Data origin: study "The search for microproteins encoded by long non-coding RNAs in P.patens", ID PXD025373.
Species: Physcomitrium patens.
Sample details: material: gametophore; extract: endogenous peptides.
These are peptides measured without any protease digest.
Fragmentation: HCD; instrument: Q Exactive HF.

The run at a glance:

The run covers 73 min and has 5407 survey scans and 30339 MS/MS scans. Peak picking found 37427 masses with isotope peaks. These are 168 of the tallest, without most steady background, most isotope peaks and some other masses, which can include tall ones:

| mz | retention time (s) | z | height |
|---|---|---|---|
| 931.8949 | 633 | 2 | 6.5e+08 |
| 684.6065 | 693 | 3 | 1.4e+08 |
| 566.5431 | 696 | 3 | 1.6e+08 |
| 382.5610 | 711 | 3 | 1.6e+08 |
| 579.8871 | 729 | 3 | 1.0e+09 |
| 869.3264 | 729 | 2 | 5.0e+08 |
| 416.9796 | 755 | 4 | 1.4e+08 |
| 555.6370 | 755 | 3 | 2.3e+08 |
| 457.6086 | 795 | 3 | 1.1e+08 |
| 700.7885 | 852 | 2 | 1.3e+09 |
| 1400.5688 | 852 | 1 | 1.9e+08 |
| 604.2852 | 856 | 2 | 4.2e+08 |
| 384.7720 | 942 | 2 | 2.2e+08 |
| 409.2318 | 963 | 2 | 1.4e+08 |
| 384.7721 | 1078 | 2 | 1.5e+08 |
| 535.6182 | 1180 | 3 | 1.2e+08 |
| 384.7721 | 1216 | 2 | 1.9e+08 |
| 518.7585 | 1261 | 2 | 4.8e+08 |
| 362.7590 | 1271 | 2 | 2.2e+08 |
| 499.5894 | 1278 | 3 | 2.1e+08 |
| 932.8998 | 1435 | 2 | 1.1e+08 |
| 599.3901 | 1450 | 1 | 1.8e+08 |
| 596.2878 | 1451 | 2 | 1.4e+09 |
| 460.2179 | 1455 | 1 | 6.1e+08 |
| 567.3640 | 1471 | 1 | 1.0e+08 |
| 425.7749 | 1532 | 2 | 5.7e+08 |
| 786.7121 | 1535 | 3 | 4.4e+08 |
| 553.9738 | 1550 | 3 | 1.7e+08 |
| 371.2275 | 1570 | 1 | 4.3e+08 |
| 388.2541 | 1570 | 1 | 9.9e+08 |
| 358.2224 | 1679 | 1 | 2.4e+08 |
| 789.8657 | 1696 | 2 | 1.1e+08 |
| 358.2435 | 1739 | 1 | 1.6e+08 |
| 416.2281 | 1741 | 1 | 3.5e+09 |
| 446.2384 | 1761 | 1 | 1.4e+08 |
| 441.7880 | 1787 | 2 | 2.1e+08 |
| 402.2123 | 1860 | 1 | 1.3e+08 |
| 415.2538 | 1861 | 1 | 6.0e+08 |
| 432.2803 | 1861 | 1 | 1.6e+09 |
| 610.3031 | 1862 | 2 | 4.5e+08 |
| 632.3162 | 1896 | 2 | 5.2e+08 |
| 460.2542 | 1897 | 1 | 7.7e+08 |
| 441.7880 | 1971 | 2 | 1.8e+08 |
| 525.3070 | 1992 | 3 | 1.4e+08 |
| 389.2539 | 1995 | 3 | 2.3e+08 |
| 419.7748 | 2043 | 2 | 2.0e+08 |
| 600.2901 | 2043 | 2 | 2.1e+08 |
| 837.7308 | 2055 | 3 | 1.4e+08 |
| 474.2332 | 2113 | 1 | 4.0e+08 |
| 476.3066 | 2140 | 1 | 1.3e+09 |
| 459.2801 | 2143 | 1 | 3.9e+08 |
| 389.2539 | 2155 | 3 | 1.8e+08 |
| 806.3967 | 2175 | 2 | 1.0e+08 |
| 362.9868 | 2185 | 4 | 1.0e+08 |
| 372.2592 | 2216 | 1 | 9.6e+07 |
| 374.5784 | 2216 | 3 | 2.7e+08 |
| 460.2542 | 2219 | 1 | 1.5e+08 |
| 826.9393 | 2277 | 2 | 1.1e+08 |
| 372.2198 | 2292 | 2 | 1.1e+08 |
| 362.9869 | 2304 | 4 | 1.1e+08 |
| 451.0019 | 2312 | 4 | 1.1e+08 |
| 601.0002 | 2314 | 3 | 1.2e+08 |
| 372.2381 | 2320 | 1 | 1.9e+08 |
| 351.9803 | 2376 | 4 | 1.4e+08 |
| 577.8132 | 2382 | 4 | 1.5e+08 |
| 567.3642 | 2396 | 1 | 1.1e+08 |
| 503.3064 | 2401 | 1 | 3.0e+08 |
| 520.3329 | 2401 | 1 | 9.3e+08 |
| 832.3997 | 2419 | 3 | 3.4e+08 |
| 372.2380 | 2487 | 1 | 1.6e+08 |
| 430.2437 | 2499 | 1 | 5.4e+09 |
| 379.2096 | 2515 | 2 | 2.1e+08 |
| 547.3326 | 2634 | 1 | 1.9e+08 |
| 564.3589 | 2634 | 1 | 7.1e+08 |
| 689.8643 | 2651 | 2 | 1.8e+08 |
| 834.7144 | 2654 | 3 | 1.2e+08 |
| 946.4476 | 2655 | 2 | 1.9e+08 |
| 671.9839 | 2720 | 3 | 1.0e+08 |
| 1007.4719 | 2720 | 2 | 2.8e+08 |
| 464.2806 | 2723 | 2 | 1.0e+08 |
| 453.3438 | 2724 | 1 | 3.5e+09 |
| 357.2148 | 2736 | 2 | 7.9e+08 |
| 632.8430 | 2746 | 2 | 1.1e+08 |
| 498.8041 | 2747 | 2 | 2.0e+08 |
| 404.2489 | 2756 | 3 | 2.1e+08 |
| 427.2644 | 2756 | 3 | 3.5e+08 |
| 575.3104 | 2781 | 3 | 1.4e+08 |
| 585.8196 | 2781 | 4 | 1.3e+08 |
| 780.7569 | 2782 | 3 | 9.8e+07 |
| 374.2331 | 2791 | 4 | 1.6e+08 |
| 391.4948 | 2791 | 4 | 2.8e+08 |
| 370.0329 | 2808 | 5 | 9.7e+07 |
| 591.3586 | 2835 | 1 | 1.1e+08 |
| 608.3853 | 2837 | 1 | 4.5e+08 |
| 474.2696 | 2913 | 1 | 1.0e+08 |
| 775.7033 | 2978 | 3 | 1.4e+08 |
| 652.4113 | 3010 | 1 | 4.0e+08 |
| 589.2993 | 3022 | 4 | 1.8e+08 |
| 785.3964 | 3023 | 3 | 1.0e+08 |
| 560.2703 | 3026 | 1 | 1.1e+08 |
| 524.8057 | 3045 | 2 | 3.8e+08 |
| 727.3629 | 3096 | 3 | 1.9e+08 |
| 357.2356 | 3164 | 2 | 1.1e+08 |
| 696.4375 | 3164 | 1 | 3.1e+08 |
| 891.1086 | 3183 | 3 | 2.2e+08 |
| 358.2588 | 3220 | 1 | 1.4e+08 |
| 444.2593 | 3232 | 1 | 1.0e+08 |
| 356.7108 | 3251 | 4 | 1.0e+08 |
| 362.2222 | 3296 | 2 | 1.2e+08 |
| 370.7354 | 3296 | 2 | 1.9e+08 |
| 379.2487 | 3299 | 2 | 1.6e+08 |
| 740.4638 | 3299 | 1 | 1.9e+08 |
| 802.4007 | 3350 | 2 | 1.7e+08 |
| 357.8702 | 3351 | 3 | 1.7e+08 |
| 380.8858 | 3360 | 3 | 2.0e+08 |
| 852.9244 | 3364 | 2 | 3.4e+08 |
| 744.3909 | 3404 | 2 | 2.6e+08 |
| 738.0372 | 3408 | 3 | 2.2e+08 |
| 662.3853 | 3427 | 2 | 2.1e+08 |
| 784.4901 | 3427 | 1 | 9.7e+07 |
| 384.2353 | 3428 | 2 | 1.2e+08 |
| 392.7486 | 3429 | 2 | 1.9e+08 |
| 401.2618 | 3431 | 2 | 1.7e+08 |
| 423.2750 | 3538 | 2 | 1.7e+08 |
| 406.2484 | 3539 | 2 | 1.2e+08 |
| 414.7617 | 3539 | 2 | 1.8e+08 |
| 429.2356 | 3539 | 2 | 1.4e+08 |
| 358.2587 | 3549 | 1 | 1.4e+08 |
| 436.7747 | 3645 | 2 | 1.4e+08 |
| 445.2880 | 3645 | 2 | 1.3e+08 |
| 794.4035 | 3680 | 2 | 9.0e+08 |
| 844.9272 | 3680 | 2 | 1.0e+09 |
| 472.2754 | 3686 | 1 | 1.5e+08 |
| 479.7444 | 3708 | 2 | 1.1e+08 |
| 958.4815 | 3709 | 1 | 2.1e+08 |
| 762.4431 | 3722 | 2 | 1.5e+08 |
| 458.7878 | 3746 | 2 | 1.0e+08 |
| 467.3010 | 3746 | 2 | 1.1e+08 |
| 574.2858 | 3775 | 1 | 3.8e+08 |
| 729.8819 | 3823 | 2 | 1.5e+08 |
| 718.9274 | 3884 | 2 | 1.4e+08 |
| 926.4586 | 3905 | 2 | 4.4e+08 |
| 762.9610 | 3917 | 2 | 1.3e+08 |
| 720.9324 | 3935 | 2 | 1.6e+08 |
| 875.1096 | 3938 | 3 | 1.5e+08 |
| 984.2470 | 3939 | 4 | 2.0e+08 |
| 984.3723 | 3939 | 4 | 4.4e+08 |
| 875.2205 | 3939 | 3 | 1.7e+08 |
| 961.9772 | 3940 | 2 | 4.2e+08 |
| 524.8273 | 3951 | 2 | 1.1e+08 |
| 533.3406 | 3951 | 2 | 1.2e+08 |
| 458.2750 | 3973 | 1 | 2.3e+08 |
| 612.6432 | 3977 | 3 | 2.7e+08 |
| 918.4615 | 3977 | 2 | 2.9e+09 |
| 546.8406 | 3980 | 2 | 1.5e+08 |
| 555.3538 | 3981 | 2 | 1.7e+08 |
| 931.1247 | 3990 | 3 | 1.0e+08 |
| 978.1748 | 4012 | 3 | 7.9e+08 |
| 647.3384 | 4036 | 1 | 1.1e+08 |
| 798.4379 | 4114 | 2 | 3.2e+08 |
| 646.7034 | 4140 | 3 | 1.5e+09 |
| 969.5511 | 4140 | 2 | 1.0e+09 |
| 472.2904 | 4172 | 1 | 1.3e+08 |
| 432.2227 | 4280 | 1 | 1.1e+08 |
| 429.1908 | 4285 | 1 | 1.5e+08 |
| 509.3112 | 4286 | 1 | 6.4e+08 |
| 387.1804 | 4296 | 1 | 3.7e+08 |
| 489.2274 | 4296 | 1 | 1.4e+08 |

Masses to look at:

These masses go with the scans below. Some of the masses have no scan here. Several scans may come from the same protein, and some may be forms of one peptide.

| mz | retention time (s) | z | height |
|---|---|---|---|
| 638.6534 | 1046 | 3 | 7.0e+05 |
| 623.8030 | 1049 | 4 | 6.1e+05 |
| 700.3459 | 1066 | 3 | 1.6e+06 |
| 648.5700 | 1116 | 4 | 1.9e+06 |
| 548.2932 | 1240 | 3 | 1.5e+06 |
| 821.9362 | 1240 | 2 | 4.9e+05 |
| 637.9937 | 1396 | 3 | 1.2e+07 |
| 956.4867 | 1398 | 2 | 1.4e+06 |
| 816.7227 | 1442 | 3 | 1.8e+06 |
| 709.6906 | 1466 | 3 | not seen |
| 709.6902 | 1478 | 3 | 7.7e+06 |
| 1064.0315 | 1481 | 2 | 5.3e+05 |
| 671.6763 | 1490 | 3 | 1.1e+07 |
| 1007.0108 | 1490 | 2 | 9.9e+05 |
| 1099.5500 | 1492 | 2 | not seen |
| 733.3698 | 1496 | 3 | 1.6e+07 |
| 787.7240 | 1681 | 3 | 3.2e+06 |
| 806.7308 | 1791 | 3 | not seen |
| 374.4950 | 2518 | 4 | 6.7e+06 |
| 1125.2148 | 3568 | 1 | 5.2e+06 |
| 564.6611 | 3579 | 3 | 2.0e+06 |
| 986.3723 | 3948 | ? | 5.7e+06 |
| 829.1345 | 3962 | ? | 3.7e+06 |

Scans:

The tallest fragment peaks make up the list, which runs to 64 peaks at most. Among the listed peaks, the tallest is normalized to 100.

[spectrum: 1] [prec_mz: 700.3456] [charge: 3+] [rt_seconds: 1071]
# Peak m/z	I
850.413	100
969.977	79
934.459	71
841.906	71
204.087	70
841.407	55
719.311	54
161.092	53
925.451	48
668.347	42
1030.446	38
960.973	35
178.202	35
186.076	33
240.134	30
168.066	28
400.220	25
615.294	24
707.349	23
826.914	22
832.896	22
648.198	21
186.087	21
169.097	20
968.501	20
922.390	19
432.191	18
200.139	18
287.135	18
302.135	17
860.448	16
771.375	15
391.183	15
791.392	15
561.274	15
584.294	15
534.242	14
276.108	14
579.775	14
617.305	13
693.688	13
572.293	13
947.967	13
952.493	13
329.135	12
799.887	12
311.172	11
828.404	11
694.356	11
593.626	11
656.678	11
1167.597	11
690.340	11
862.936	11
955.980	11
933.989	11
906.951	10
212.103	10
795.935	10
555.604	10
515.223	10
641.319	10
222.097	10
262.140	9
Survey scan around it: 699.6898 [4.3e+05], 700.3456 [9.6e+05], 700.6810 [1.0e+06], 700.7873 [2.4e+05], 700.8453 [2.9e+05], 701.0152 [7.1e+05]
Marked peaks: y2 at 161.092; PA internal at 169.097; b2 at 186.087; NP internal at 212.103; PAA internal at 240.134; b3 at 287.135; PAAA internal at 311.172; y5 at 400.220; PNYG internal at 432.191; b11++ at 584.294; y14++ at 694.356; b14++ at 771.375; b15++ at 799.887; b16-H2O++ at 841.407; b16-NH3++ at 841.906; b16++ at 850.413; y18++ at 906.951; b9 at 925.451; b18++ at 934.459; b19-H2O++ at 960.973; b19++ at 969.977; b11 at 1167.597
Call: ANTPGDRNVKNPNYGTPAAAA, 99%
Source protein: Uncharacterized protein (LOC112279800, A0A2K1L873)

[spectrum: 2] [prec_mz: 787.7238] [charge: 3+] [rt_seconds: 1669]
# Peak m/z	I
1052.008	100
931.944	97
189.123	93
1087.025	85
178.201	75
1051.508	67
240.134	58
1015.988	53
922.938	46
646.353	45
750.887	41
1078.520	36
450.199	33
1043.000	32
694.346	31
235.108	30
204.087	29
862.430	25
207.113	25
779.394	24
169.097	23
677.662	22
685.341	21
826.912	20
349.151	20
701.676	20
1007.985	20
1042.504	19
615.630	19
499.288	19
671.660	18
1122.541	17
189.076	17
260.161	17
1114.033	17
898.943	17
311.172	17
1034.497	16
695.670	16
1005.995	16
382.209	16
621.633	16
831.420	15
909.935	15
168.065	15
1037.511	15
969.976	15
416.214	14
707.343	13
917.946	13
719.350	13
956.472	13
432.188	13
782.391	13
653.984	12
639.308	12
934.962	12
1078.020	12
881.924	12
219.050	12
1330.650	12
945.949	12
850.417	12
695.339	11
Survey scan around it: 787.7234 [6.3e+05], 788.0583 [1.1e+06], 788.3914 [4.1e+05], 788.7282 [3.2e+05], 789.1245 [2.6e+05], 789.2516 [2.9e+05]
Marked peaks: PA internal at 169.097; y2 at 189.123; a2 at 207.113; b2 at 235.108; PAA internal at 240.134; y3 at 260.161; PAAA internal at 311.172; b3 at 349.151; PAAAA internal at 382.209; b4-H2O at 432.188; b4 at 450.199; y6 at 499.288; b17-H2O++ at 922.938; b17++ at 931.944; b19++ at 1015.988; b20-H2O++ at 1042.504; b20-NH3++ at 1043.000; b20++ at 1051.508; b20++ isotope at 1052.008; b21-H2O++ at 1078.020; b21-NH3++ at 1078.520; b21++ at 1087.025; b22-NH3++ at 1114.033; b22++ at 1122.541; b12 at 1330.650
Call: YANTPGDRNVKNPNYGTPAAAAV, 90%
Source protein: Uncharacterized protein (LOC112279800, A0A2K1L873)

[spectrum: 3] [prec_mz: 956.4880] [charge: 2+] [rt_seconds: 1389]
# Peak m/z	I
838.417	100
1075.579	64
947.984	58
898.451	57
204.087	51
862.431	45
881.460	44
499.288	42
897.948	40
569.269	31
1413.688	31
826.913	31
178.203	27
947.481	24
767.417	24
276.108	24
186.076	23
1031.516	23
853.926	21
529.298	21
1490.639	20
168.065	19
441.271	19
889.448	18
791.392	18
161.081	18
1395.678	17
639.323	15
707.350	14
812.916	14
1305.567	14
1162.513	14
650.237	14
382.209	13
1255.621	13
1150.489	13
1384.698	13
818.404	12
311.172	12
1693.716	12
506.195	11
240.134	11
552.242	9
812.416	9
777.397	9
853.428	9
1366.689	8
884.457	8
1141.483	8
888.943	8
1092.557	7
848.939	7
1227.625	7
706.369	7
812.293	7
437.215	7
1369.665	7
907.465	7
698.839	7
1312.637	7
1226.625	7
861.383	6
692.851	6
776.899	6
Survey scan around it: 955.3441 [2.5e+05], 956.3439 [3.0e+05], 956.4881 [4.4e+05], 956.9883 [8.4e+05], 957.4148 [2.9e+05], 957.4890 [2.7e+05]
Compared with scan 2, the neutral mass is about 449.19 Da lighter. Recurring here: that scan's y6. Shifted by that mass, divided by the ion's charge: scan 2's b12 to 881.460 (b8 here), b17++ to 707.350 (b13++ here), b19++ to 791.392 (b15++ here), b20++ to 826.913 (b16++ here), b21++ to 862.431 (b17++ here).
Marked peaks: PAA internal at 240.134; PAAA internal at 311.172; PAAAA internal at 382.209; y6 at 499.288; b6 at 639.323; b13-NH3++ at 698.839; b13++ at 707.350; b7 at 767.417; b15++ at 791.392; b16-NH3++ at 818.404; b16++ at 826.913; b17-H2O++ at 853.428; b17++ at 862.431; b8 at 881.460; b18-H2O++ at 888.943; b18++ at 897.948; b18++ isotope at 898.451; precursor-H2O++ at 947.481; precursor-NH3++ at 947.984; y11 at 1031.516; b10 at 1092.557; a11 at 1227.625; b11 at 1255.621; b12 at 1312.637; b13-H2O at 1395.678; b13 at 1413.688
Call: PGDRNVKNPNYGTPAAAAV, 99%
Source protein: Uncharacterized protein (LOC112279800, A0A2K1L873)

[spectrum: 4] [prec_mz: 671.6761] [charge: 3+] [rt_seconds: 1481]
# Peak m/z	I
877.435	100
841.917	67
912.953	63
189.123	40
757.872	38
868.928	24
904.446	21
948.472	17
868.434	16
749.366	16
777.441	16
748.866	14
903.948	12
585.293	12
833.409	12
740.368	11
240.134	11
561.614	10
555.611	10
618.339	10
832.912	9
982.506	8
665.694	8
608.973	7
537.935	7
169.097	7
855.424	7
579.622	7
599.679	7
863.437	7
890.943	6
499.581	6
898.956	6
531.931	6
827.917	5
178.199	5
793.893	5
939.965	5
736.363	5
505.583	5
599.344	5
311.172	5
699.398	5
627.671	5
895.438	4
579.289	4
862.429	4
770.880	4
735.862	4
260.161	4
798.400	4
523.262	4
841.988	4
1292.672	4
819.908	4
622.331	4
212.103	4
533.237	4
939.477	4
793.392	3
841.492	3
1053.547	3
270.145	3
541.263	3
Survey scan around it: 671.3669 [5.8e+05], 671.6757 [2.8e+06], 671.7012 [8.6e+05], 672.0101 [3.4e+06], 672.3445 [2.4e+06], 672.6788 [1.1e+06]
Relative to scan 3, this peptide measures about 101.05 Da heavier. Shifted by that mass, divided by the ion's charge: scan 3's b6 to 740.368 (b7 here), b8 to 982.506 (b9 here), b13++ to 757.872 (b14++ here), b15++ to 841.917 (b16++ here), b16++ to 877.435 (b17++ here).
Marked peaks: PA internal at 169.097; y2 at 189.123; NP internal at 212.103; PAA internal at 240.134; y3 at 260.161; TPA internal at 270.145; PAAA internal at 311.172; PNYGT internal at 533.237; b7 at 740.368; b14-H2O++ at 748.866; b14-H2O++ isotope at 749.366; b14++ at 757.872; b16-H2O++ at 832.912; b16-NH3++ at 833.409; b16++ at 841.917; b17-H2O++ at 868.434; b17-NH3++ at 868.928; b17++ at 877.435; y18-H2O++ at 898.956; b18-H2O++ at 903.948; b18-NH3++ at 904.446; b18++ at 912.953; b19-NH3++ at 939.965; b19++ at 948.472; b9 at 982.506
Call: TPGDRNVKNPNYGTPAAAAV, 90%
Source protein: Uncharacterized protein (LOC112279800, A0A2K1L873)

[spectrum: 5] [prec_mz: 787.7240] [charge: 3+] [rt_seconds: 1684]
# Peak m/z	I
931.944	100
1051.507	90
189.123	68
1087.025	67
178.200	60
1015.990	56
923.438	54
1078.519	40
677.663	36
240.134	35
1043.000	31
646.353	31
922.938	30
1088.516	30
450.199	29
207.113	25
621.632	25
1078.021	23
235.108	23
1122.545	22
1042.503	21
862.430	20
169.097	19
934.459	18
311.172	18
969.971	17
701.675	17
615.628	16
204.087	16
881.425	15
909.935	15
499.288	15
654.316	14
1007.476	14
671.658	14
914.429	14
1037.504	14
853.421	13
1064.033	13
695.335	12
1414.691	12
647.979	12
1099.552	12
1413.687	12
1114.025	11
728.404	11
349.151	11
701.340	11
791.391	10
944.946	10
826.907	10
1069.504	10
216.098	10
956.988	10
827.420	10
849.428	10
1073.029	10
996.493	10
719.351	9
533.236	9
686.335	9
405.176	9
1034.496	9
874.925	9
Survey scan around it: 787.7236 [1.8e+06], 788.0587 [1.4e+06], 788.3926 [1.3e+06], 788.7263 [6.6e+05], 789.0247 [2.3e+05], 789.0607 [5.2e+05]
Same precursor as scan 2 and at about the same time. Recurring here: scan 2's b4, b17++, b19++, b20++, b21++, b22++, y2 and y6.
Marked peaks: PA internal at 169.097; y2 at 189.123; a2 at 207.113; NT internal at 216.098; b2 at 235.108; PAA internal at 240.134; PAAA internal at 311.172; b3 at 349.151; b4 at 450.199; y6 at 499.288; PNYGT internal at 533.236; b16++ at 881.425; b17-H2O++ at 922.938; b17-NH3++ at 923.438; b17++ at 931.944; y10 at 934.459; b19-NH3++ at 1007.476; b19++ at 1015.990; b20-H2O++ at 1042.503; b20-NH3++ at 1043.000; b20++ at 1051.507; y21++ at 1064.033; b21-H2O++ at 1078.021; b21-NH3++ at 1078.519; b21++ at 1087.025; b10 at 1088.516; y22++ at 1099.552; b22-NH3++ at 1114.025; b22++ at 1122.545
Call: YANTPGDRNVKNPNYGTPAAAAV, 99%
Source protein: Uncharacterized protein (LOC112279800, A0A2K1L873)

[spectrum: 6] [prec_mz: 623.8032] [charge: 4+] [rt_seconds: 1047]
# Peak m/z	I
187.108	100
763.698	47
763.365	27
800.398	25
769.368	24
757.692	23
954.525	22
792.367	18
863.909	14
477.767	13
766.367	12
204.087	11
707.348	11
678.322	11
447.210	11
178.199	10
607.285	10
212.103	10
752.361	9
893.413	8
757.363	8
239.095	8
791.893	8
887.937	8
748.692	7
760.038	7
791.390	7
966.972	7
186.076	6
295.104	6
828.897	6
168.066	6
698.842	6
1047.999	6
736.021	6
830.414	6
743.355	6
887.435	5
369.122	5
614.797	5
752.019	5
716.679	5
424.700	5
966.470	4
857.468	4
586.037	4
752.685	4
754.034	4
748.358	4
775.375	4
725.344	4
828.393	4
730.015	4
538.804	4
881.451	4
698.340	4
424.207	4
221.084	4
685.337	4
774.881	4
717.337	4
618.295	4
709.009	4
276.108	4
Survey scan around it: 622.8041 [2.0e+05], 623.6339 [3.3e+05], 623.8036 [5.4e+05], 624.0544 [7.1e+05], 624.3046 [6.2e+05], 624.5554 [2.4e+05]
Marked peaks: y2 at 187.108; NP internal at 212.103; b8++ at 447.210; b5 at 607.285; b6 at 678.322; b19+++ at 716.679; y14-NH3++ at 743.355; b14-H2O++ at 757.363; b14++ at 766.367; b21+++ at 769.368; y15-H2O++ at 791.390; y15-H2O++ isotope at 791.893; b7 at 792.367; y15++ at 800.398; b15++ at 830.414; b16++ at 887.435; b16++ isotope at 887.937; b8 at 893.413
Call: TREGYANTPGDRNVKNPNYGTPA, 90%
Source protein: Uncharacterized protein (LOC112279800, A0A2K1L873)

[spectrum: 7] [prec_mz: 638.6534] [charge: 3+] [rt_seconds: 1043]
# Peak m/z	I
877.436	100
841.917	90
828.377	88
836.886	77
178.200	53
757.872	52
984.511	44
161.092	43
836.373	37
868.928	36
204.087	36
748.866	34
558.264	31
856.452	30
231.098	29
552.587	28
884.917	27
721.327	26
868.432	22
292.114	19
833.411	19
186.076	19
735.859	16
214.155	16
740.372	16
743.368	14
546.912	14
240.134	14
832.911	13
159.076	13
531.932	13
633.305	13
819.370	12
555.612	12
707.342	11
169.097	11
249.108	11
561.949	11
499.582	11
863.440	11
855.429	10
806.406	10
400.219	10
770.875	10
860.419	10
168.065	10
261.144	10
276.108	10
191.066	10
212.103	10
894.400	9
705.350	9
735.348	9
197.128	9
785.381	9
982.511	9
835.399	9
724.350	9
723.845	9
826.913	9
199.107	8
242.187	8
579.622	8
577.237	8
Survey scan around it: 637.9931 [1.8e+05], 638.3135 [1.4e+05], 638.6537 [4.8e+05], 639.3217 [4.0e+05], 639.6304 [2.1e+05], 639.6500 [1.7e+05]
Against scan 4, the neutral mass is about 99.07 Da lighter. Shared peaks include scan 4's b7, b9, b14++, b16++ and b17++. Shifted by that mass: that scan's y3 to 161.092 (y2 here).
Marked peaks: y2 at 161.092; b2 at 199.107; PAA internal at 240.134; y5 at 400.219; b13++ at 707.342; b7 at 740.372; b14-H2O++ at 748.866; b14++ at 757.872; b15++ at 806.406; b16-H2O++ at 832.911; b16-NH3++ at 833.411; y9 at 835.399; b16++ at 841.917; b17-H2O++ at 868.432; b17-NH3++ at 868.928; b17++ at 877.436; b9 at 982.511
Call: TPGDRNVKNPNYGTPAAAA, 99%
Source protein: Uncharacterized protein (LOC112279800, A0A2K1L873)
Looks chimeric with: LVDRDSGLQTGD, 2+, precursor 638.31. Ions: y2 at 191.066; y3 at 292.114; b7 at 743.368; b8 at 856.452; b9 at 984.511

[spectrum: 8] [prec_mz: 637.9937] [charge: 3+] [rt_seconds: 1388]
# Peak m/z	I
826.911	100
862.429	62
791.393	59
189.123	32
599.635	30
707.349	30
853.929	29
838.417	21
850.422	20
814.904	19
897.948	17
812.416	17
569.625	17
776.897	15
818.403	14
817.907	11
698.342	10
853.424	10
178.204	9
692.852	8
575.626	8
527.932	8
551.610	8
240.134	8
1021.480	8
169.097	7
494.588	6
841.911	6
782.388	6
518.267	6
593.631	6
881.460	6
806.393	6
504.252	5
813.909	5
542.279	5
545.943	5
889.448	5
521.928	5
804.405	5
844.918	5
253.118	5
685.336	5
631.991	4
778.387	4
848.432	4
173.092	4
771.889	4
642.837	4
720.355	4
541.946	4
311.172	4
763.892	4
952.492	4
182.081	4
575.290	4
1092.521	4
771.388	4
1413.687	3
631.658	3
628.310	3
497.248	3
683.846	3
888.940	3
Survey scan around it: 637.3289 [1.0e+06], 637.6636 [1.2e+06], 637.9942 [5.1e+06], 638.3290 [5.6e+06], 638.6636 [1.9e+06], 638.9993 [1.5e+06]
The same neutral mass as scan 3, at another charge and at about the same time. The peaks in common include scan 3's b8, b13, b13++, b15++, b16++, b17++ and b18++.
Marked peaks: PA internal at 169.097; y2 at 189.123; PAA internal at 240.134; PAAA internal at 311.172; b11++ at 628.310; precursor-H2O+++ at 631.991; b13-H2O++ at 698.342; b13++ at 707.349; b15-H2O++ at 782.388; b15++ at 791.393; b16-H2O++ at 817.907; b16-NH3++ at 818.403; b16++ at 826.911; b17-H2O++ at 853.424; b17++ at 862.429; b8 at 881.460; b18-H2O++ at 888.940; b18-H2O++ isotope at 889.448; b18++ at 897.948; b13 at 1413.687
Call: PGDRNVKNPNYGTPAAAAV, 90%
Source protein: Uncharacterized protein (LOC112279800, A0A2K1L873)

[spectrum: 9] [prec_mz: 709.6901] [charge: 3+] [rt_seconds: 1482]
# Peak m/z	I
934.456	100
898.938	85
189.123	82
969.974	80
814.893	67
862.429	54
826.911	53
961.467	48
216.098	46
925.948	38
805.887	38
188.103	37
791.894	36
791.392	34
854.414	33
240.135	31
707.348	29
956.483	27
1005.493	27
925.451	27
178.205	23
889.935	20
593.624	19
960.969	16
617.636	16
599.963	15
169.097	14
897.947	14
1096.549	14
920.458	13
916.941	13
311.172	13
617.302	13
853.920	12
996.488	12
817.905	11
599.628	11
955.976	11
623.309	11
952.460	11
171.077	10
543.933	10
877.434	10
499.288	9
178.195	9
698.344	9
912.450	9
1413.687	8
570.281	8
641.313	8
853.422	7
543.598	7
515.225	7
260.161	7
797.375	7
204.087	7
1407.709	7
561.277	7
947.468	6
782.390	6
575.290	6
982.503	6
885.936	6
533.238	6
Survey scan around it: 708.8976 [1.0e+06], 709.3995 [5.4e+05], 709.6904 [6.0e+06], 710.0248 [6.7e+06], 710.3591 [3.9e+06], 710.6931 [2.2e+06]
Compared with scan 4, the neutral mass is about 114.04 Da heavier. Recurring here: scan 4's y2 and y3. Moved by the same mass, divided by the ion's charge: that scan's b7 to 854.414 (b8 here), b9 to 1096.549 (b10 here), b14++ to 814.893 (b15++ here), b16++ to 898.938 (b17++ here), b18++ to 969.974 (b19++ here).
Marked peaks: PA internal at 169.097; a2 at 188.103; y2 at 189.123; b2 at 216.098; PAA internal at 240.135; y3 at 260.161; PAAA internal at 311.172; y6 at 499.288; PNYGT internal at 533.238; b15-H2O++ at 805.887; b15++ at 814.893; b8 at 854.414; b17-H2O++ at 889.935; b17++ at 898.938; b18-H2O++ at 925.451; b18-NH3++ at 925.948; y10 at 934.456; y19++ at 956.483; b19-H2O++ at 960.969; b19-NH3++ at 961.467; b19++ at 969.974; b9 at 982.503; b20-H2O++ at 996.488; b20++ at 1005.493; b10 at 1096.549
Call: NTPGDRNVKNPNYGTPAAAAV, 99%
Source protein: Uncharacterized protein (LOC112279800, A0A2K1L873)

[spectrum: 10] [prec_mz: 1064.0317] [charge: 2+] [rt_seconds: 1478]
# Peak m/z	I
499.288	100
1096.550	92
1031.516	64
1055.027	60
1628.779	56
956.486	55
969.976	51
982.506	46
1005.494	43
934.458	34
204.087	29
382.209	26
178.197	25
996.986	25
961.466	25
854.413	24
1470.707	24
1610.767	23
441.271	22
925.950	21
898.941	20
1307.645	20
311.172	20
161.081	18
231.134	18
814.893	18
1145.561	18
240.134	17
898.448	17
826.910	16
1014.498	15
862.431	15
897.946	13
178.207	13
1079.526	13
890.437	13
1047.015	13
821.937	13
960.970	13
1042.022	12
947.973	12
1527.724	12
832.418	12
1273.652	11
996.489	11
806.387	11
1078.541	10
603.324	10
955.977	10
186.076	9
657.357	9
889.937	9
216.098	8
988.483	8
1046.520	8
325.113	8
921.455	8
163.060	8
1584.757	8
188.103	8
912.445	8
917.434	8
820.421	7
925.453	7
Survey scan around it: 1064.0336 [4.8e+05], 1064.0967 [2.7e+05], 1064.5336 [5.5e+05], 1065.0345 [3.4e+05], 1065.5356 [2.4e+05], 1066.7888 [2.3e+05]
Same neutral mass as scan 9, in a different charge state and at about the same time. The peaks in common include scan 9's b10, b15++, b17++, b19++, b20++, y6, y10 and y19++.
Marked peaks: a2 at 188.103; b2 at 216.098; PAA internal at 240.134; PAAA internal at 311.172; PAAAA internal at 382.209; y6 at 499.288; y8 at 657.357; b15-NH3++ at 806.387; b15++ at 814.893; y9 at 820.421; y16++ at 821.937; b8 at 854.413; b17-H2O++ at 889.937; b17-H2O++ isotope at 890.437; b17++ at 898.941; y10-NH3 at 917.434; b18-H2O++ at 925.453; b18-NH3++ at 925.950; y10 at 934.458; y19-NH3++ at 947.973; y19++ at 956.486; b19-H2O++ at 960.970; b19-NH3++ at 961.466; b19++ at 969.976; b9 at 982.506; b20-H2O++ at 996.489; b20-NH3++ at 996.986; b20++ at 1005.494; y11-NH3 at 1014.498; y11 at 1031.516; precursor-H2O++ at 1055.027; b10-H2O at 1078.541; b10-NH3 at 1079.526; b10 at 1096.550; y12 at 1145.561; y13 at 1273.652; b12 at 1307.645; b13 at 1470.707; b14 at 1527.724; b15-H2O at 1610.767; b15 at 1628.779
Call: NTPGDRNVKNPNYGTPAAAAV, 99%
Source protein: Uncharacterized protein (LOC112279800, A0A2K1L873)

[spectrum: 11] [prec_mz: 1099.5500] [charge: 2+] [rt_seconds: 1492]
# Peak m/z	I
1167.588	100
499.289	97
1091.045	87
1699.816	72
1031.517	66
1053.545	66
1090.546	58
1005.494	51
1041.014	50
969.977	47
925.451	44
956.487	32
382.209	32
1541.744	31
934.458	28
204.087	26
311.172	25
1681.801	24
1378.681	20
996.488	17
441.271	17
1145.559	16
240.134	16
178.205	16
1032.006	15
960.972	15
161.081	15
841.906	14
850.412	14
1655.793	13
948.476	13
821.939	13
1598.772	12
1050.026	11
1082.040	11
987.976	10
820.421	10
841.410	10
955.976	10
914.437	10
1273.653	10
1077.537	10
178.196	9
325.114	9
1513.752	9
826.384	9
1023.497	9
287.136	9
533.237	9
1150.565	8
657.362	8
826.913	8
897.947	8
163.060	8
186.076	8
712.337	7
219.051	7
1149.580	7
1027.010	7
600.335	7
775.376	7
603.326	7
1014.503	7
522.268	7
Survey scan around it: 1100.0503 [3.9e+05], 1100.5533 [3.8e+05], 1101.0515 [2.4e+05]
Relative to scan 10, this peptide measures about 71.04 Da heavier. The peaks in common include that scan's y8, y9, y10, y11, y12, y13, y16++ and y19++. Moved by the same mass: scan 10's b2 to 287.136 (b3 here), b8 to 925.451 (b9 here), b9 to 1053.545 (b10 here), b10 to 1167.588 (b11 here), b12 to 1378.681 (b13 here).
Marked peaks: PAA internal at 240.134; b3 at 287.136; PAAA internal at 311.172; PAAAA internal at 382.209; y6 at 499.289; PNYGT internal at 533.237; y7 at 600.335; y8 at 657.362; b7 at 712.337; y9 at 820.421; y16++ at 821.939; b8 at 826.384; b16-H2O++ at 841.410; b16-NH3++ at 841.906; b16++ at 850.412; b9 at 925.451; y10 at 934.458; y19++ at 956.487; b19-H2O++ at 960.972; b19++ at 969.977; b20-H2O++ at 996.488; b20++ at 1005.494; y11 at 1031.517; b21-H2O++ at 1032.006; b21++ at 1041.014; b10 at 1053.545; precursor-H2O++ at 1090.546; precursor-NH3++ at 1091.045; y12 at 1145.559; b11-H2O at 1149.580; b11-NH3 at 1150.565; b11 at 1167.588; y13 at 1273.653; b13 at 1378.681; a14 at 1513.752; b14 at 1541.744; b15 at 1598.772; b16-H2O at 1681.801; b16 at 1699.816
Call: ANTPGDRNVKNPNYGTPAAAAV, 99%
Source protein: Uncharacterized protein (LOC112279800, A0A2K1L873)

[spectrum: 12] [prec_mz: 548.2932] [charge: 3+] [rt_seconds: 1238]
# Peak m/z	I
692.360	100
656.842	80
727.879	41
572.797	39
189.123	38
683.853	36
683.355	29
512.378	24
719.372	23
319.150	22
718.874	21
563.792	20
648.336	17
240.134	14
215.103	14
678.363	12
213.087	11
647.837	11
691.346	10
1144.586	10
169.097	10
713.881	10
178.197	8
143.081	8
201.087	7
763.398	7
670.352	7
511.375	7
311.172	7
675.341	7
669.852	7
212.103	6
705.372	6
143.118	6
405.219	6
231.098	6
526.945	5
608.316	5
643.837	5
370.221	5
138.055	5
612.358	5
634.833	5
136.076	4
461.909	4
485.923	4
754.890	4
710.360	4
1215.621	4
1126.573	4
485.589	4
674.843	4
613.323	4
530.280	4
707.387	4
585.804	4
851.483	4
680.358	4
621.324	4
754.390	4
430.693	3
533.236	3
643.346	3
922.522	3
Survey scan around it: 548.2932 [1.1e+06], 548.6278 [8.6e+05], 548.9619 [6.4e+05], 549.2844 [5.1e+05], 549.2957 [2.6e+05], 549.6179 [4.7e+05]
Compared with scan 8, this peptide measures about 269.10 Da lighter. Shared peaks include that scan's y2. Moved by the same mass, divided by the ion's charge: that scan's b8 to 612.358 (b5 here), b13 to 1144.586 (b10 here), b13++ to 572.797 (b10++ here), b15++ to 656.842 (b12++ here), b16++ to 692.360 (b13++ here).
Marked peaks: immonium Y at 136.076; AA internal at 143.081; PA internal at 169.097; y2 at 189.123; NP internal at 212.103; PAA internal at 240.134; PAAA internal at 311.172; b3 at 370.221; PNYGT internal at 533.236; b10-H2O++ at 563.792; b10++ at 572.797; b5 at 612.358; b11++ at 621.324; b12-H2O++ at 647.837; b12-NH3++ at 648.336; b12++ at 656.842; b13-H2O++ at 683.355; b13-NH3++ at 683.853; b13++ at 692.360; b14-H2O++ at 718.874; b14-NH3++ at 719.372; b14++ at 727.879; b15-H2O++ at 754.390; b15-NH3++ at 754.890; b15++ at 763.398; b10-H2O at 1126.573; b10 at 1144.586
Call: RNVKNPNYGTPAAAAV, 99%
Source protein: Uncharacterized protein (LOC112279800, A0A2K1L873)

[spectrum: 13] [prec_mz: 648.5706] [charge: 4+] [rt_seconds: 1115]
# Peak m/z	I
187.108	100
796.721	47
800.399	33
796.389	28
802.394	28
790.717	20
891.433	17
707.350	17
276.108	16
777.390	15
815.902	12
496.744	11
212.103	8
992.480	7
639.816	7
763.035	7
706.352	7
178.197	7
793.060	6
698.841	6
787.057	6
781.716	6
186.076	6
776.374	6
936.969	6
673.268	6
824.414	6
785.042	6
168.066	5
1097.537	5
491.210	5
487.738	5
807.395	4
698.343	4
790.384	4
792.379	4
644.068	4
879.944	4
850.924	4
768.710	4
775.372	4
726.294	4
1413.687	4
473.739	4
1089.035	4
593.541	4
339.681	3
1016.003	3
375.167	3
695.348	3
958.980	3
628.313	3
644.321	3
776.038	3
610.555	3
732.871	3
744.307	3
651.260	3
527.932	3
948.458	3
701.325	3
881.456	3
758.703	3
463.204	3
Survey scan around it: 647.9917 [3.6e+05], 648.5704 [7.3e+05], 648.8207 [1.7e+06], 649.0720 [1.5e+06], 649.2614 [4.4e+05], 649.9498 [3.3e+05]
Compared with scan 6, this peptide measures about 99.07 Da heavier. The peaks in common include that scan's y2 and y15++. Shifted by that mass, divided by the ion's charge: that scan's b5 to 706.352 (b6 here), b6 to 777.390 (b7 here), b7 to 891.433 (b8 here), b8 to 992.480 (b9 here), b8++ to 496.744 (b9++ here).
Marked peaks: y2 at 187.108; NP internal at 212.103; PNY internal at 375.167; b9-H2O++ at 487.738; b9++ at 496.744; precursor-H2O++++ at 644.068; precursor-NH3++++ at 644.321; b19+++ at 695.348; y7-H2O at 701.325; b6 at 706.352; b21+++ at 768.710; b7 at 777.390; y15++ at 800.399; b22+++ at 802.394; b15-NH3++ at 807.395; b15++ at 815.902; y16++ at 850.924; b16++ at 879.944; b8 at 891.433; b17++ at 936.969; b9 at 992.480
Call: VTREGYANTPGDRNVKNPNYGTPA, 90%
Source protein: Uncharacterized protein (LOC112279800, A0A2K1L873)

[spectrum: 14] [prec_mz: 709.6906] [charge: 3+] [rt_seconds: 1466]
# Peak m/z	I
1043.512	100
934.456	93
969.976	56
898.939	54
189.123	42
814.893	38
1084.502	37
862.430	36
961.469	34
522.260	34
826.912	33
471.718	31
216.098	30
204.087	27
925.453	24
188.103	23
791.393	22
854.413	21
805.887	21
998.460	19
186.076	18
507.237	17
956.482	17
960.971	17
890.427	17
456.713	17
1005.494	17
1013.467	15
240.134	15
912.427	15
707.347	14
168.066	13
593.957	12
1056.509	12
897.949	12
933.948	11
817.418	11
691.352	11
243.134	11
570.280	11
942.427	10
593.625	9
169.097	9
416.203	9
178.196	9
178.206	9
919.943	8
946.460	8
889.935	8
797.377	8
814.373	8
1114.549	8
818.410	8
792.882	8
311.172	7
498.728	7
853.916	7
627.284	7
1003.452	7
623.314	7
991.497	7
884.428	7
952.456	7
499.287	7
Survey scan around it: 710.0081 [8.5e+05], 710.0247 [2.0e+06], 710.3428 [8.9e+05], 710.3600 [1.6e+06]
Same neutral mass as scan 10, at another charge and at about the same time. Shared peaks include that scan's b8, b15++, b17++, b19++, b20++, y6, y10 and y19++.
Marked peaks: PA internal at 169.097; a2 at 188.103; y2 at 189.123; b2 at 216.098; PAA internal at 240.134; PAAA internal at 311.172; y6 at 499.287; b15-H2O++ at 805.887; b15++ at 814.893; b8 at 854.413; b17-H2O++ at 889.935; b17-NH3++ at 890.427; b17++ at 898.939; b18-H2O++ at 925.453; y10 at 934.456; y19++ at 956.482; b19-H2O++ at 960.971; b19-NH3++ at 961.469; b19++ at 969.976; b20++ at 1005.494
Call: NTPGDRNVKNPNYGTPAAAAV, 90%
Source protein: Uncharacterized protein (LOC112279800, A0A2K1L873)
Looks chimeric with: ALGRGDDEQAAPESGRNAAEL, 3+, precursor 709.67. Ions: b8 at 814.373; y8 at 817.418; b9 at 942.427; y9 at 946.460; b10 at 1013.467; y10 at 1043.512; b11 at 1084.502; y11 at 1114.549

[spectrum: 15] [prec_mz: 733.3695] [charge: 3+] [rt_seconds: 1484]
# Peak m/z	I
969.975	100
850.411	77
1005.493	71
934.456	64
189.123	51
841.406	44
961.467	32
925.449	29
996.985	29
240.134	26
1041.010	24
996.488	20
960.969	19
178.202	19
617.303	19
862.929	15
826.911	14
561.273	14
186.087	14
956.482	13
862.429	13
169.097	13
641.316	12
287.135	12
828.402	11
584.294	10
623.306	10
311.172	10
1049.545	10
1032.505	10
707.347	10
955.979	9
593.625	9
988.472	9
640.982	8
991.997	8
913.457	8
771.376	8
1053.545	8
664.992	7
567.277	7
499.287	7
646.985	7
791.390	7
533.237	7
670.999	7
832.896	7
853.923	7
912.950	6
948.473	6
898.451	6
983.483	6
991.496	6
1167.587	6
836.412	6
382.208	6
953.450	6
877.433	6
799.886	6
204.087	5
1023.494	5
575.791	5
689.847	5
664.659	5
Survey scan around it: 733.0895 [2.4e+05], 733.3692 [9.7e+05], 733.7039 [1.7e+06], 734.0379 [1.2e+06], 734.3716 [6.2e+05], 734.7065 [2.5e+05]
The same neutral mass as scan 11, at another charge and at about the same time. Recurring here: scan 11's b11, b16++, b19++, b20++, b21++, y6, y10 and y19++.
Marked peaks: PA internal at 169.097; b2 at 186.087; y2 at 189.123; PAA internal at 240.134; b3 at 287.135; PAAA internal at 311.172; PAAAA internal at 382.208; y6 at 499.287; PNYGT internal at 533.237; b11++ at 584.294; b13++ at 689.847; b14++ at 771.376; b15++ at 799.886; b16-H2O++ at 841.406; b16++ at 850.411; b9 at 925.449; y10 at 934.456; y19++ at 956.482; b19-H2O++ at 960.969; b19-NH3++ at 961.467; b19++ at 969.975; b20-H2O++ at 996.488; b20-NH3++ at 996.985; b20++ at 1005.493; b21-NH3++ at 1032.505; b21++ at 1041.010; b10 at 1053.545; b11 at 1167.587
Call: ANTPGDRNVKNPNYGTPAAAAV, 99%
Source protein: Uncharacterized protein (LOC112279800, A0A2K1L873)

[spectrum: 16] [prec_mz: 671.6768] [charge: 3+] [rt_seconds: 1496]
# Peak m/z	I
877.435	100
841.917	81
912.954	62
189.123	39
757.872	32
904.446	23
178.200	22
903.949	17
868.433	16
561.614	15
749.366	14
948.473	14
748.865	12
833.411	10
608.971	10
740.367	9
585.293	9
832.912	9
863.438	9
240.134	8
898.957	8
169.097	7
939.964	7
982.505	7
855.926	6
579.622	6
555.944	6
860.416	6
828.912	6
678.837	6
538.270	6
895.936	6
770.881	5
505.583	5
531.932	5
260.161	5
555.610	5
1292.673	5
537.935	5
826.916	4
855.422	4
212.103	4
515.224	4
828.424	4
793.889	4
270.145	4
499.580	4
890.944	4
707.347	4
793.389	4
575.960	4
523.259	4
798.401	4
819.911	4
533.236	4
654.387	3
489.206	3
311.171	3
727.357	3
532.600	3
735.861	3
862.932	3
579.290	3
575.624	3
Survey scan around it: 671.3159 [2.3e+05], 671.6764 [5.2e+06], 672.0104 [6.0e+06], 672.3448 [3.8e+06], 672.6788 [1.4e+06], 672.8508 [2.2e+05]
Same precursor as scan 4 and at about the same time. Recurring here: that scan's b9, b14++, b16++, b17++, b18++, b19++, y2 and y3.
Marked peaks: PA internal at 169.097; y2 at 189.123; NP internal at 212.103; PAA internal at 240.134; y3 at 260.161; TPA internal at 270.145; PAAA internal at 311.171; NPNY internal at 489.206; PNYGT internal at 533.236; b12++ at 678.837; b13++ at 707.347; b7 at 740.367; b14-H2O++ at 748.865; b14-H2O++ isotope at 749.366; b14++ at 757.872; b16-H2O++ at 832.912; b16-H2O++ isotope at 833.411; b16++ at 841.917; b17-H2O++ at 868.433; b17++ at 877.435; y18-H2O++ at 898.957; b18-H2O++ at 903.949; b18-NH3++ at 904.446; b18++ at 912.954; b19-NH3++ at 939.964; b19++ at 948.473; b9 at 982.505
Call: TPGDRNVKNPNYGTPAAAAV, 90%
Source protein: Uncharacterized protein (LOC112279800, A0A2K1L873)

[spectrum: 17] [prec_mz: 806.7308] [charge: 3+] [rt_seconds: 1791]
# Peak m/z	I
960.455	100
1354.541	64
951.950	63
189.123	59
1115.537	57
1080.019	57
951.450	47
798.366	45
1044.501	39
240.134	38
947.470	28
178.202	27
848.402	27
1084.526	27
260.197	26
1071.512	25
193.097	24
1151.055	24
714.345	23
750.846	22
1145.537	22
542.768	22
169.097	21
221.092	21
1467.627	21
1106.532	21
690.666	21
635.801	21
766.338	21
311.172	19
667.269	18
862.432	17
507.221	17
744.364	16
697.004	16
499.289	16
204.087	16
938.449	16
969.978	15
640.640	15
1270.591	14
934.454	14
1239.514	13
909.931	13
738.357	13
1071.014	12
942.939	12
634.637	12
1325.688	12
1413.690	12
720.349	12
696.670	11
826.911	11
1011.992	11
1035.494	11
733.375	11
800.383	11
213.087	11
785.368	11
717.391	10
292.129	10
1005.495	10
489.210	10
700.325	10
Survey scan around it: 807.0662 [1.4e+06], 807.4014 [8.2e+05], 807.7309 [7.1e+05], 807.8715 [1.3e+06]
Compared with scan 5, the neutral mass is about 57.02 Da heavier. Shared peaks include that scan's y2 and y6. Moved by the same mass, divided by the ion's charge: that scan's b2 to 292.129 (b3 here), b4 to 507.221 (b5 here), b10 to 1145.537 (b11 here), b16++ to 909.931 (b17++ here), b17++ to 960.455 (b18++ here).
Marked peaks: PA internal at 169.097; y2 at 189.123; a2 at 193.097; b2 at 221.092; PAA internal at 240.134; b3 at 292.129; PAAA internal at 311.172; b5-H2O at 489.210; y6 at 499.289; b5 at 507.221; y22+++ at 733.375; b17++ at 909.931; b18-H2O++ at 951.450; b18-NH3++ at 951.950; b18++ at 960.455; b20-H2O++ at 1035.494; b20++ at 1044.501; b21-H2O++ at 1071.014; b21-NH3++ at 1071.512; b21++ at 1080.019; b22-H2O++ at 1106.532; b22++ at 1115.537; b11 at 1145.537; b23++ at 1151.055
Call: GYANTPGDRNVKNPNYGTPAAAAV, 90%
Source protein: Uncharacterized protein (LOC112279800, A0A2K1L873)

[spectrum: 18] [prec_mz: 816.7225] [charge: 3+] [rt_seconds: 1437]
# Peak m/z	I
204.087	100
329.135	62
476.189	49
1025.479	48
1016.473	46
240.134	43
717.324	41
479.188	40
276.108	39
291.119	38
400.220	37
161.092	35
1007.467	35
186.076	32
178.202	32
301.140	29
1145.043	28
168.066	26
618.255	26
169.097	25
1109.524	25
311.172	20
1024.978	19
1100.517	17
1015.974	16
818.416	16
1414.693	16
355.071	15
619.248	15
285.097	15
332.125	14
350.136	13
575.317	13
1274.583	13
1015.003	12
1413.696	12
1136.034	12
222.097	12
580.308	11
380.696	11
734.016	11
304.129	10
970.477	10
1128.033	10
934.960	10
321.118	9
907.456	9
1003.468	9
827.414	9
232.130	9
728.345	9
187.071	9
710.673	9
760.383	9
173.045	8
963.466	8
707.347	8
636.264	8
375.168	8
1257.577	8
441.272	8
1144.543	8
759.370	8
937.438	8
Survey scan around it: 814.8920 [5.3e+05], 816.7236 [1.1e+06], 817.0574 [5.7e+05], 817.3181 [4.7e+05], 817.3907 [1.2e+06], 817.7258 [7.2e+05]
Against scan 1, the neutral mass is about 349.13 Da heavier. Recurring here: scan 1's y2 and y5. Shifted by that mass, divided by the ion's charge: scan 1's b3 to 636.264 (b6 here), b9 to 1274.583 (b12 here), b16++ to 1024.978 (b19++ here), b19++ to 1144.543 (b22++ here).
Marked peaks: y2 at 161.092; b2 at 187.071; y3 at 232.130; PAA internal at 240.134; PAAA internal at 311.172; b3-H2O at 332.125; b3 at 350.136; PNY internal at 375.168; y5 at 400.220; b6-H2O at 618.255; b6 at 636.264; b19-H2O++ at 1015.974; b19++ at 1024.978; b21-NH3++ at 1100.517; b22-NH3++ at 1136.034; b22++ at 1144.543; b12 at 1274.583
Call: EGYANTPGDRNVKNPNYGTPAAAA, 90%
Source protein: Uncharacterized protein (LOC112279800, A0A2K1L873)

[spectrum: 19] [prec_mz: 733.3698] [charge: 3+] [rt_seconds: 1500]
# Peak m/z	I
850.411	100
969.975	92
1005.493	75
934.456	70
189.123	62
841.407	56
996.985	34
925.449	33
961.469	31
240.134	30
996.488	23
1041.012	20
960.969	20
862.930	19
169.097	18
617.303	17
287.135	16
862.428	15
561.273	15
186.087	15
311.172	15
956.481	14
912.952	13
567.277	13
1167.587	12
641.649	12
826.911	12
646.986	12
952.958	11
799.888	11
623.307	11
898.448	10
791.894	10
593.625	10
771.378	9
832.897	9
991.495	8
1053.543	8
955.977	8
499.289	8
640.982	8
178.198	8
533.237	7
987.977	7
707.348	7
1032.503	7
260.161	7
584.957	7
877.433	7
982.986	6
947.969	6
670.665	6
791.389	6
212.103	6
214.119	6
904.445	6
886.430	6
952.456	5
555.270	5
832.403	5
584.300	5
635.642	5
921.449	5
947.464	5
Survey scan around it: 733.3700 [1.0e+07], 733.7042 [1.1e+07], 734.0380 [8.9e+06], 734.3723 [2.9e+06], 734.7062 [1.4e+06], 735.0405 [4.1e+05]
Same precursor as scan 15 and at about the same time. Shared peaks include scan 15's b16++, b19++, b20++, b21++, y2, y6, y10 and y19++.
Marked peaks: PA internal at 169.097; b2 at 186.087; y2 at 189.123; NP internal at 212.103; NV internal at 214.119; PAA internal at 240.134; y3 at 260.161; b3 at 287.135; PAAA internal at 311.172; y6 at 499.289; PNYGT internal at 533.237; b11++ at 584.300; b14++ at 771.378; b15++ at 799.888; b16-H2O++ at 841.407; b16++ at 850.411; b9 at 925.449; y10 at 934.456; y19-NH3++ at 947.969; y19++ at 956.481; b19-H2O++ at 960.969; b19-NH3++ at 961.469; b19++ at 969.975; b20-H2O++ at 996.488; b20-NH3++ at 996.985; b20++ at 1005.493; b21-NH3++ at 1032.503; b21++ at 1041.012; b10 at 1053.543; b11 at 1167.587
Call: ANTPGDRNVKNPNYGTPAAAAV, 99%
Source protein: Uncharacterized protein (LOC112279800, A0A2K1L873)

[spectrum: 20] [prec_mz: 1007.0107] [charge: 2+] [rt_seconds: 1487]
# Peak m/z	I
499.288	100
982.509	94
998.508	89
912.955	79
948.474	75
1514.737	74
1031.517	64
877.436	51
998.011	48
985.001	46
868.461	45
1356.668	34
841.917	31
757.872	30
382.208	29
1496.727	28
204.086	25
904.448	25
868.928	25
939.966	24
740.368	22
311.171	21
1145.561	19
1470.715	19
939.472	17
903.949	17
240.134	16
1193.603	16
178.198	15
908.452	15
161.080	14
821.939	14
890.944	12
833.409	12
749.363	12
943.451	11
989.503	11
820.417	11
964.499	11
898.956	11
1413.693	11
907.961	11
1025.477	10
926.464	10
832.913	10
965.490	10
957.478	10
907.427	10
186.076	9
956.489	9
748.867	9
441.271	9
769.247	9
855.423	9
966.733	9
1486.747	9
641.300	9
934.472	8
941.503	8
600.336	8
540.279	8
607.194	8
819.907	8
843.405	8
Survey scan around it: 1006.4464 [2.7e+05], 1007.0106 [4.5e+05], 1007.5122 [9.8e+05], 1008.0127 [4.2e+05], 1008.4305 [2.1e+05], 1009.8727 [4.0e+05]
The same neutral mass as scan 4, at another charge and at about the same time. Shared peaks include that scan's b7, b9, b14++, b16++, b17++, b18++ and b19++.
Marked peaks: PAA internal at 240.134; PAAA internal at 311.171; PAAAA internal at 382.208; y6 at 499.288; b10++ at 540.279; y7 at 600.336; b6 at 641.300; b7 at 740.368; b14-H2O++ at 748.867; b14-NH3++ at 749.363; b14++ at 757.872; y9 at 820.417; y16++ at 821.939; b16-H2O++ at 832.913; b16-NH3++ at 833.409; b16++ at 841.917; b8 at 868.461; b17-NH3++ at 868.928; b17++ at 877.436; y18-H2O++ at 898.956; b18-H2O++ at 903.949; b18-NH3++ at 904.448; y18++ at 907.961; b18++ at 912.955; y10 at 934.472; b19-H2O++ at 939.472; b19-NH3++ at 939.966; b19++ at 948.474; y19++ at 956.489; b9-H2O at 964.499; b9-NH3 at 965.490; b9 at 982.509; precursor-H2O++ at 998.011; precursor-NH3++ at 998.508; y11 at 1031.517; y12 at 1145.561; b11 at 1193.603; b12 at 1356.668; b13 at 1413.693; a14 at 1486.747; b14-H2O at 1496.727; b14 at 1514.737
Call: TPGDRNVKNPNYGTPAAAAV, 99%
Source protein: Uncharacterized protein (LOC112279800, A0A2K1L873)

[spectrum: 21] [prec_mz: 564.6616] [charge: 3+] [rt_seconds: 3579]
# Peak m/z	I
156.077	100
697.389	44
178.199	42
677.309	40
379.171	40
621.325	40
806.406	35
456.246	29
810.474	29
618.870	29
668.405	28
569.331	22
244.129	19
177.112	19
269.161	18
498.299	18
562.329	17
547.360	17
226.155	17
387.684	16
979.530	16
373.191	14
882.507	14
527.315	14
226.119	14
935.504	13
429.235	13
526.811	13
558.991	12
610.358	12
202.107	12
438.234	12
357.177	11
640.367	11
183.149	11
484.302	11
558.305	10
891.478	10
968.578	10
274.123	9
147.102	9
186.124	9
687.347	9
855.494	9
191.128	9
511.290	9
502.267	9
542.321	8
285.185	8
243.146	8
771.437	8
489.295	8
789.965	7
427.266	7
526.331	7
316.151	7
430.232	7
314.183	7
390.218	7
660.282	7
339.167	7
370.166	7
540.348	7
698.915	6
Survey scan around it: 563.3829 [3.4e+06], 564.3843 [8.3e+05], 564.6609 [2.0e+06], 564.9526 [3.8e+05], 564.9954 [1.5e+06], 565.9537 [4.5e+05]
Marked peaks: y1 at 156.077; GK internal at 186.124; GGK internal at 243.146; DK internal at 244.129; y2 at 269.161; AGGK internal at 314.183; SVE internal at 316.151; b3-H2O at 339.167; b3 at 357.177; LSVE internal at 429.235; b4-H2O at 438.234; b4 at 456.246; b10-H2O++ at 489.295; b10++ at 498.299; y4 at 511.290; y10++ at 526.811; y10++ isotope at 527.315; precursor-NH3+++ at 558.991; y11++ at 562.329; b5 at 569.331; y5 at 610.358; y12++ at 618.870; b6 at 640.367; y13++ at 668.405; b7 at 697.389; y15++ at 789.965; y7 at 810.474; b9 at 882.507
Call: [Acetyl]-ADKVLAGGKLSVELLH, 99%
Source protein: NADP-dependent oxidoreductase domain-containing protein (LOC112281009, A9T9P5)

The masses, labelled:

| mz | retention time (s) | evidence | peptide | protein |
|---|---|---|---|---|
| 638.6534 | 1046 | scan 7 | TPGDRNVKNPNYGTPAAAA | Uncharacterized protein (A0A2K1L873) |
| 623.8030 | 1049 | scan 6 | TREGYANTPGDRNVKNPNYGTPA | Uncharacterized protein (A0A2K1L873) |
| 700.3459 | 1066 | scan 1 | ANTPGDRNVKNPNYGTPAAAA | Uncharacterized protein (A0A2K1L873) |
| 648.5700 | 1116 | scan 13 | VTREGYANTPGDRNVKNPNYGTPA | Uncharacterized protein (A0A2K1L873) |
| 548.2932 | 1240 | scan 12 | RNVKNPNYGTPAAAAV | Uncharacterized protein (A0A2K1L873) |
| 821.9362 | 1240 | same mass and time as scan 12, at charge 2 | RNVKNPNYGTPAAAAV | Uncharacterized protein (A0A2K1L873) |
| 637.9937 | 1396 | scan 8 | PGDRNVKNPNYGTPAAAAV | Uncharacterized protein (A0A2K1L873) |
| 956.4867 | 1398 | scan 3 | PGDRNVKNPNYGTPAAAAV | Uncharacterized protein (A0A2K1L873) |
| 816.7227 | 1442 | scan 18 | EGYANTPGDRNVKNPNYGTPAAAA | Uncharacterized protein (A0A2K1L873) |
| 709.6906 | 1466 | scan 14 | NTPGDRNVKNPNYGTPAAAAV | Uncharacterized protein (A0A2K1L873) |
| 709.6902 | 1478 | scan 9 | NTPGDRNVKNPNYGTPAAAAV | Uncharacterized protein (A0A2K1L873) |
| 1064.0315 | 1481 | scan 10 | NTPGDRNVKNPNYGTPAAAAV | Uncharacterized protein (A0A2K1L873) |
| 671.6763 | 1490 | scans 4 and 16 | TPGDRNVKNPNYGTPAAAAV | Uncharacterized protein (A0A2K1L873) |
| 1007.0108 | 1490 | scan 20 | TPGDRNVKNPNYGTPAAAAV | Uncharacterized protein (A0A2K1L873) |
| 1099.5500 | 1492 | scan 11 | ANTPGDRNVKNPNYGTPAAAAV | Uncharacterized protein (A0A2K1L873) |
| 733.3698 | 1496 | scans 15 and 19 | ANTPGDRNVKNPNYGTPAAAAV | Uncharacterized protein (A0A2K1L873) |
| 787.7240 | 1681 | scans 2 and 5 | YANTPGDRNVKNPNYGTPAAAAV | Uncharacterized protein (A0A2K1L873) |
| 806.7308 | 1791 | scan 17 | GYANTPGDRNVKNPNYGTPAAAAV | Uncharacterized protein (A0A2K1L873) |
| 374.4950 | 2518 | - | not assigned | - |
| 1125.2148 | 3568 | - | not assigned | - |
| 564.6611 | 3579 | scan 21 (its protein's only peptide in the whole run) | [Acetyl]-ADKVLAGGKLSVELLH | NADP-dependent oxidoreductase domain-containing protein (A9T9P5) (rests on one peptide) |
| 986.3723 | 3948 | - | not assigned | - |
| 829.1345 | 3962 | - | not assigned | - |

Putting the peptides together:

- Scans 1, 2, 3, 4, 5, 6, 7, 8, 9, 10, 11, 12, 13, 14, 15, 16, 17, 18, 19 and 20: 12 peptides of Uncharacterized protein (LOC112279800, A0A2K1L873). These scans cover residues 141-168 of its 168 residues.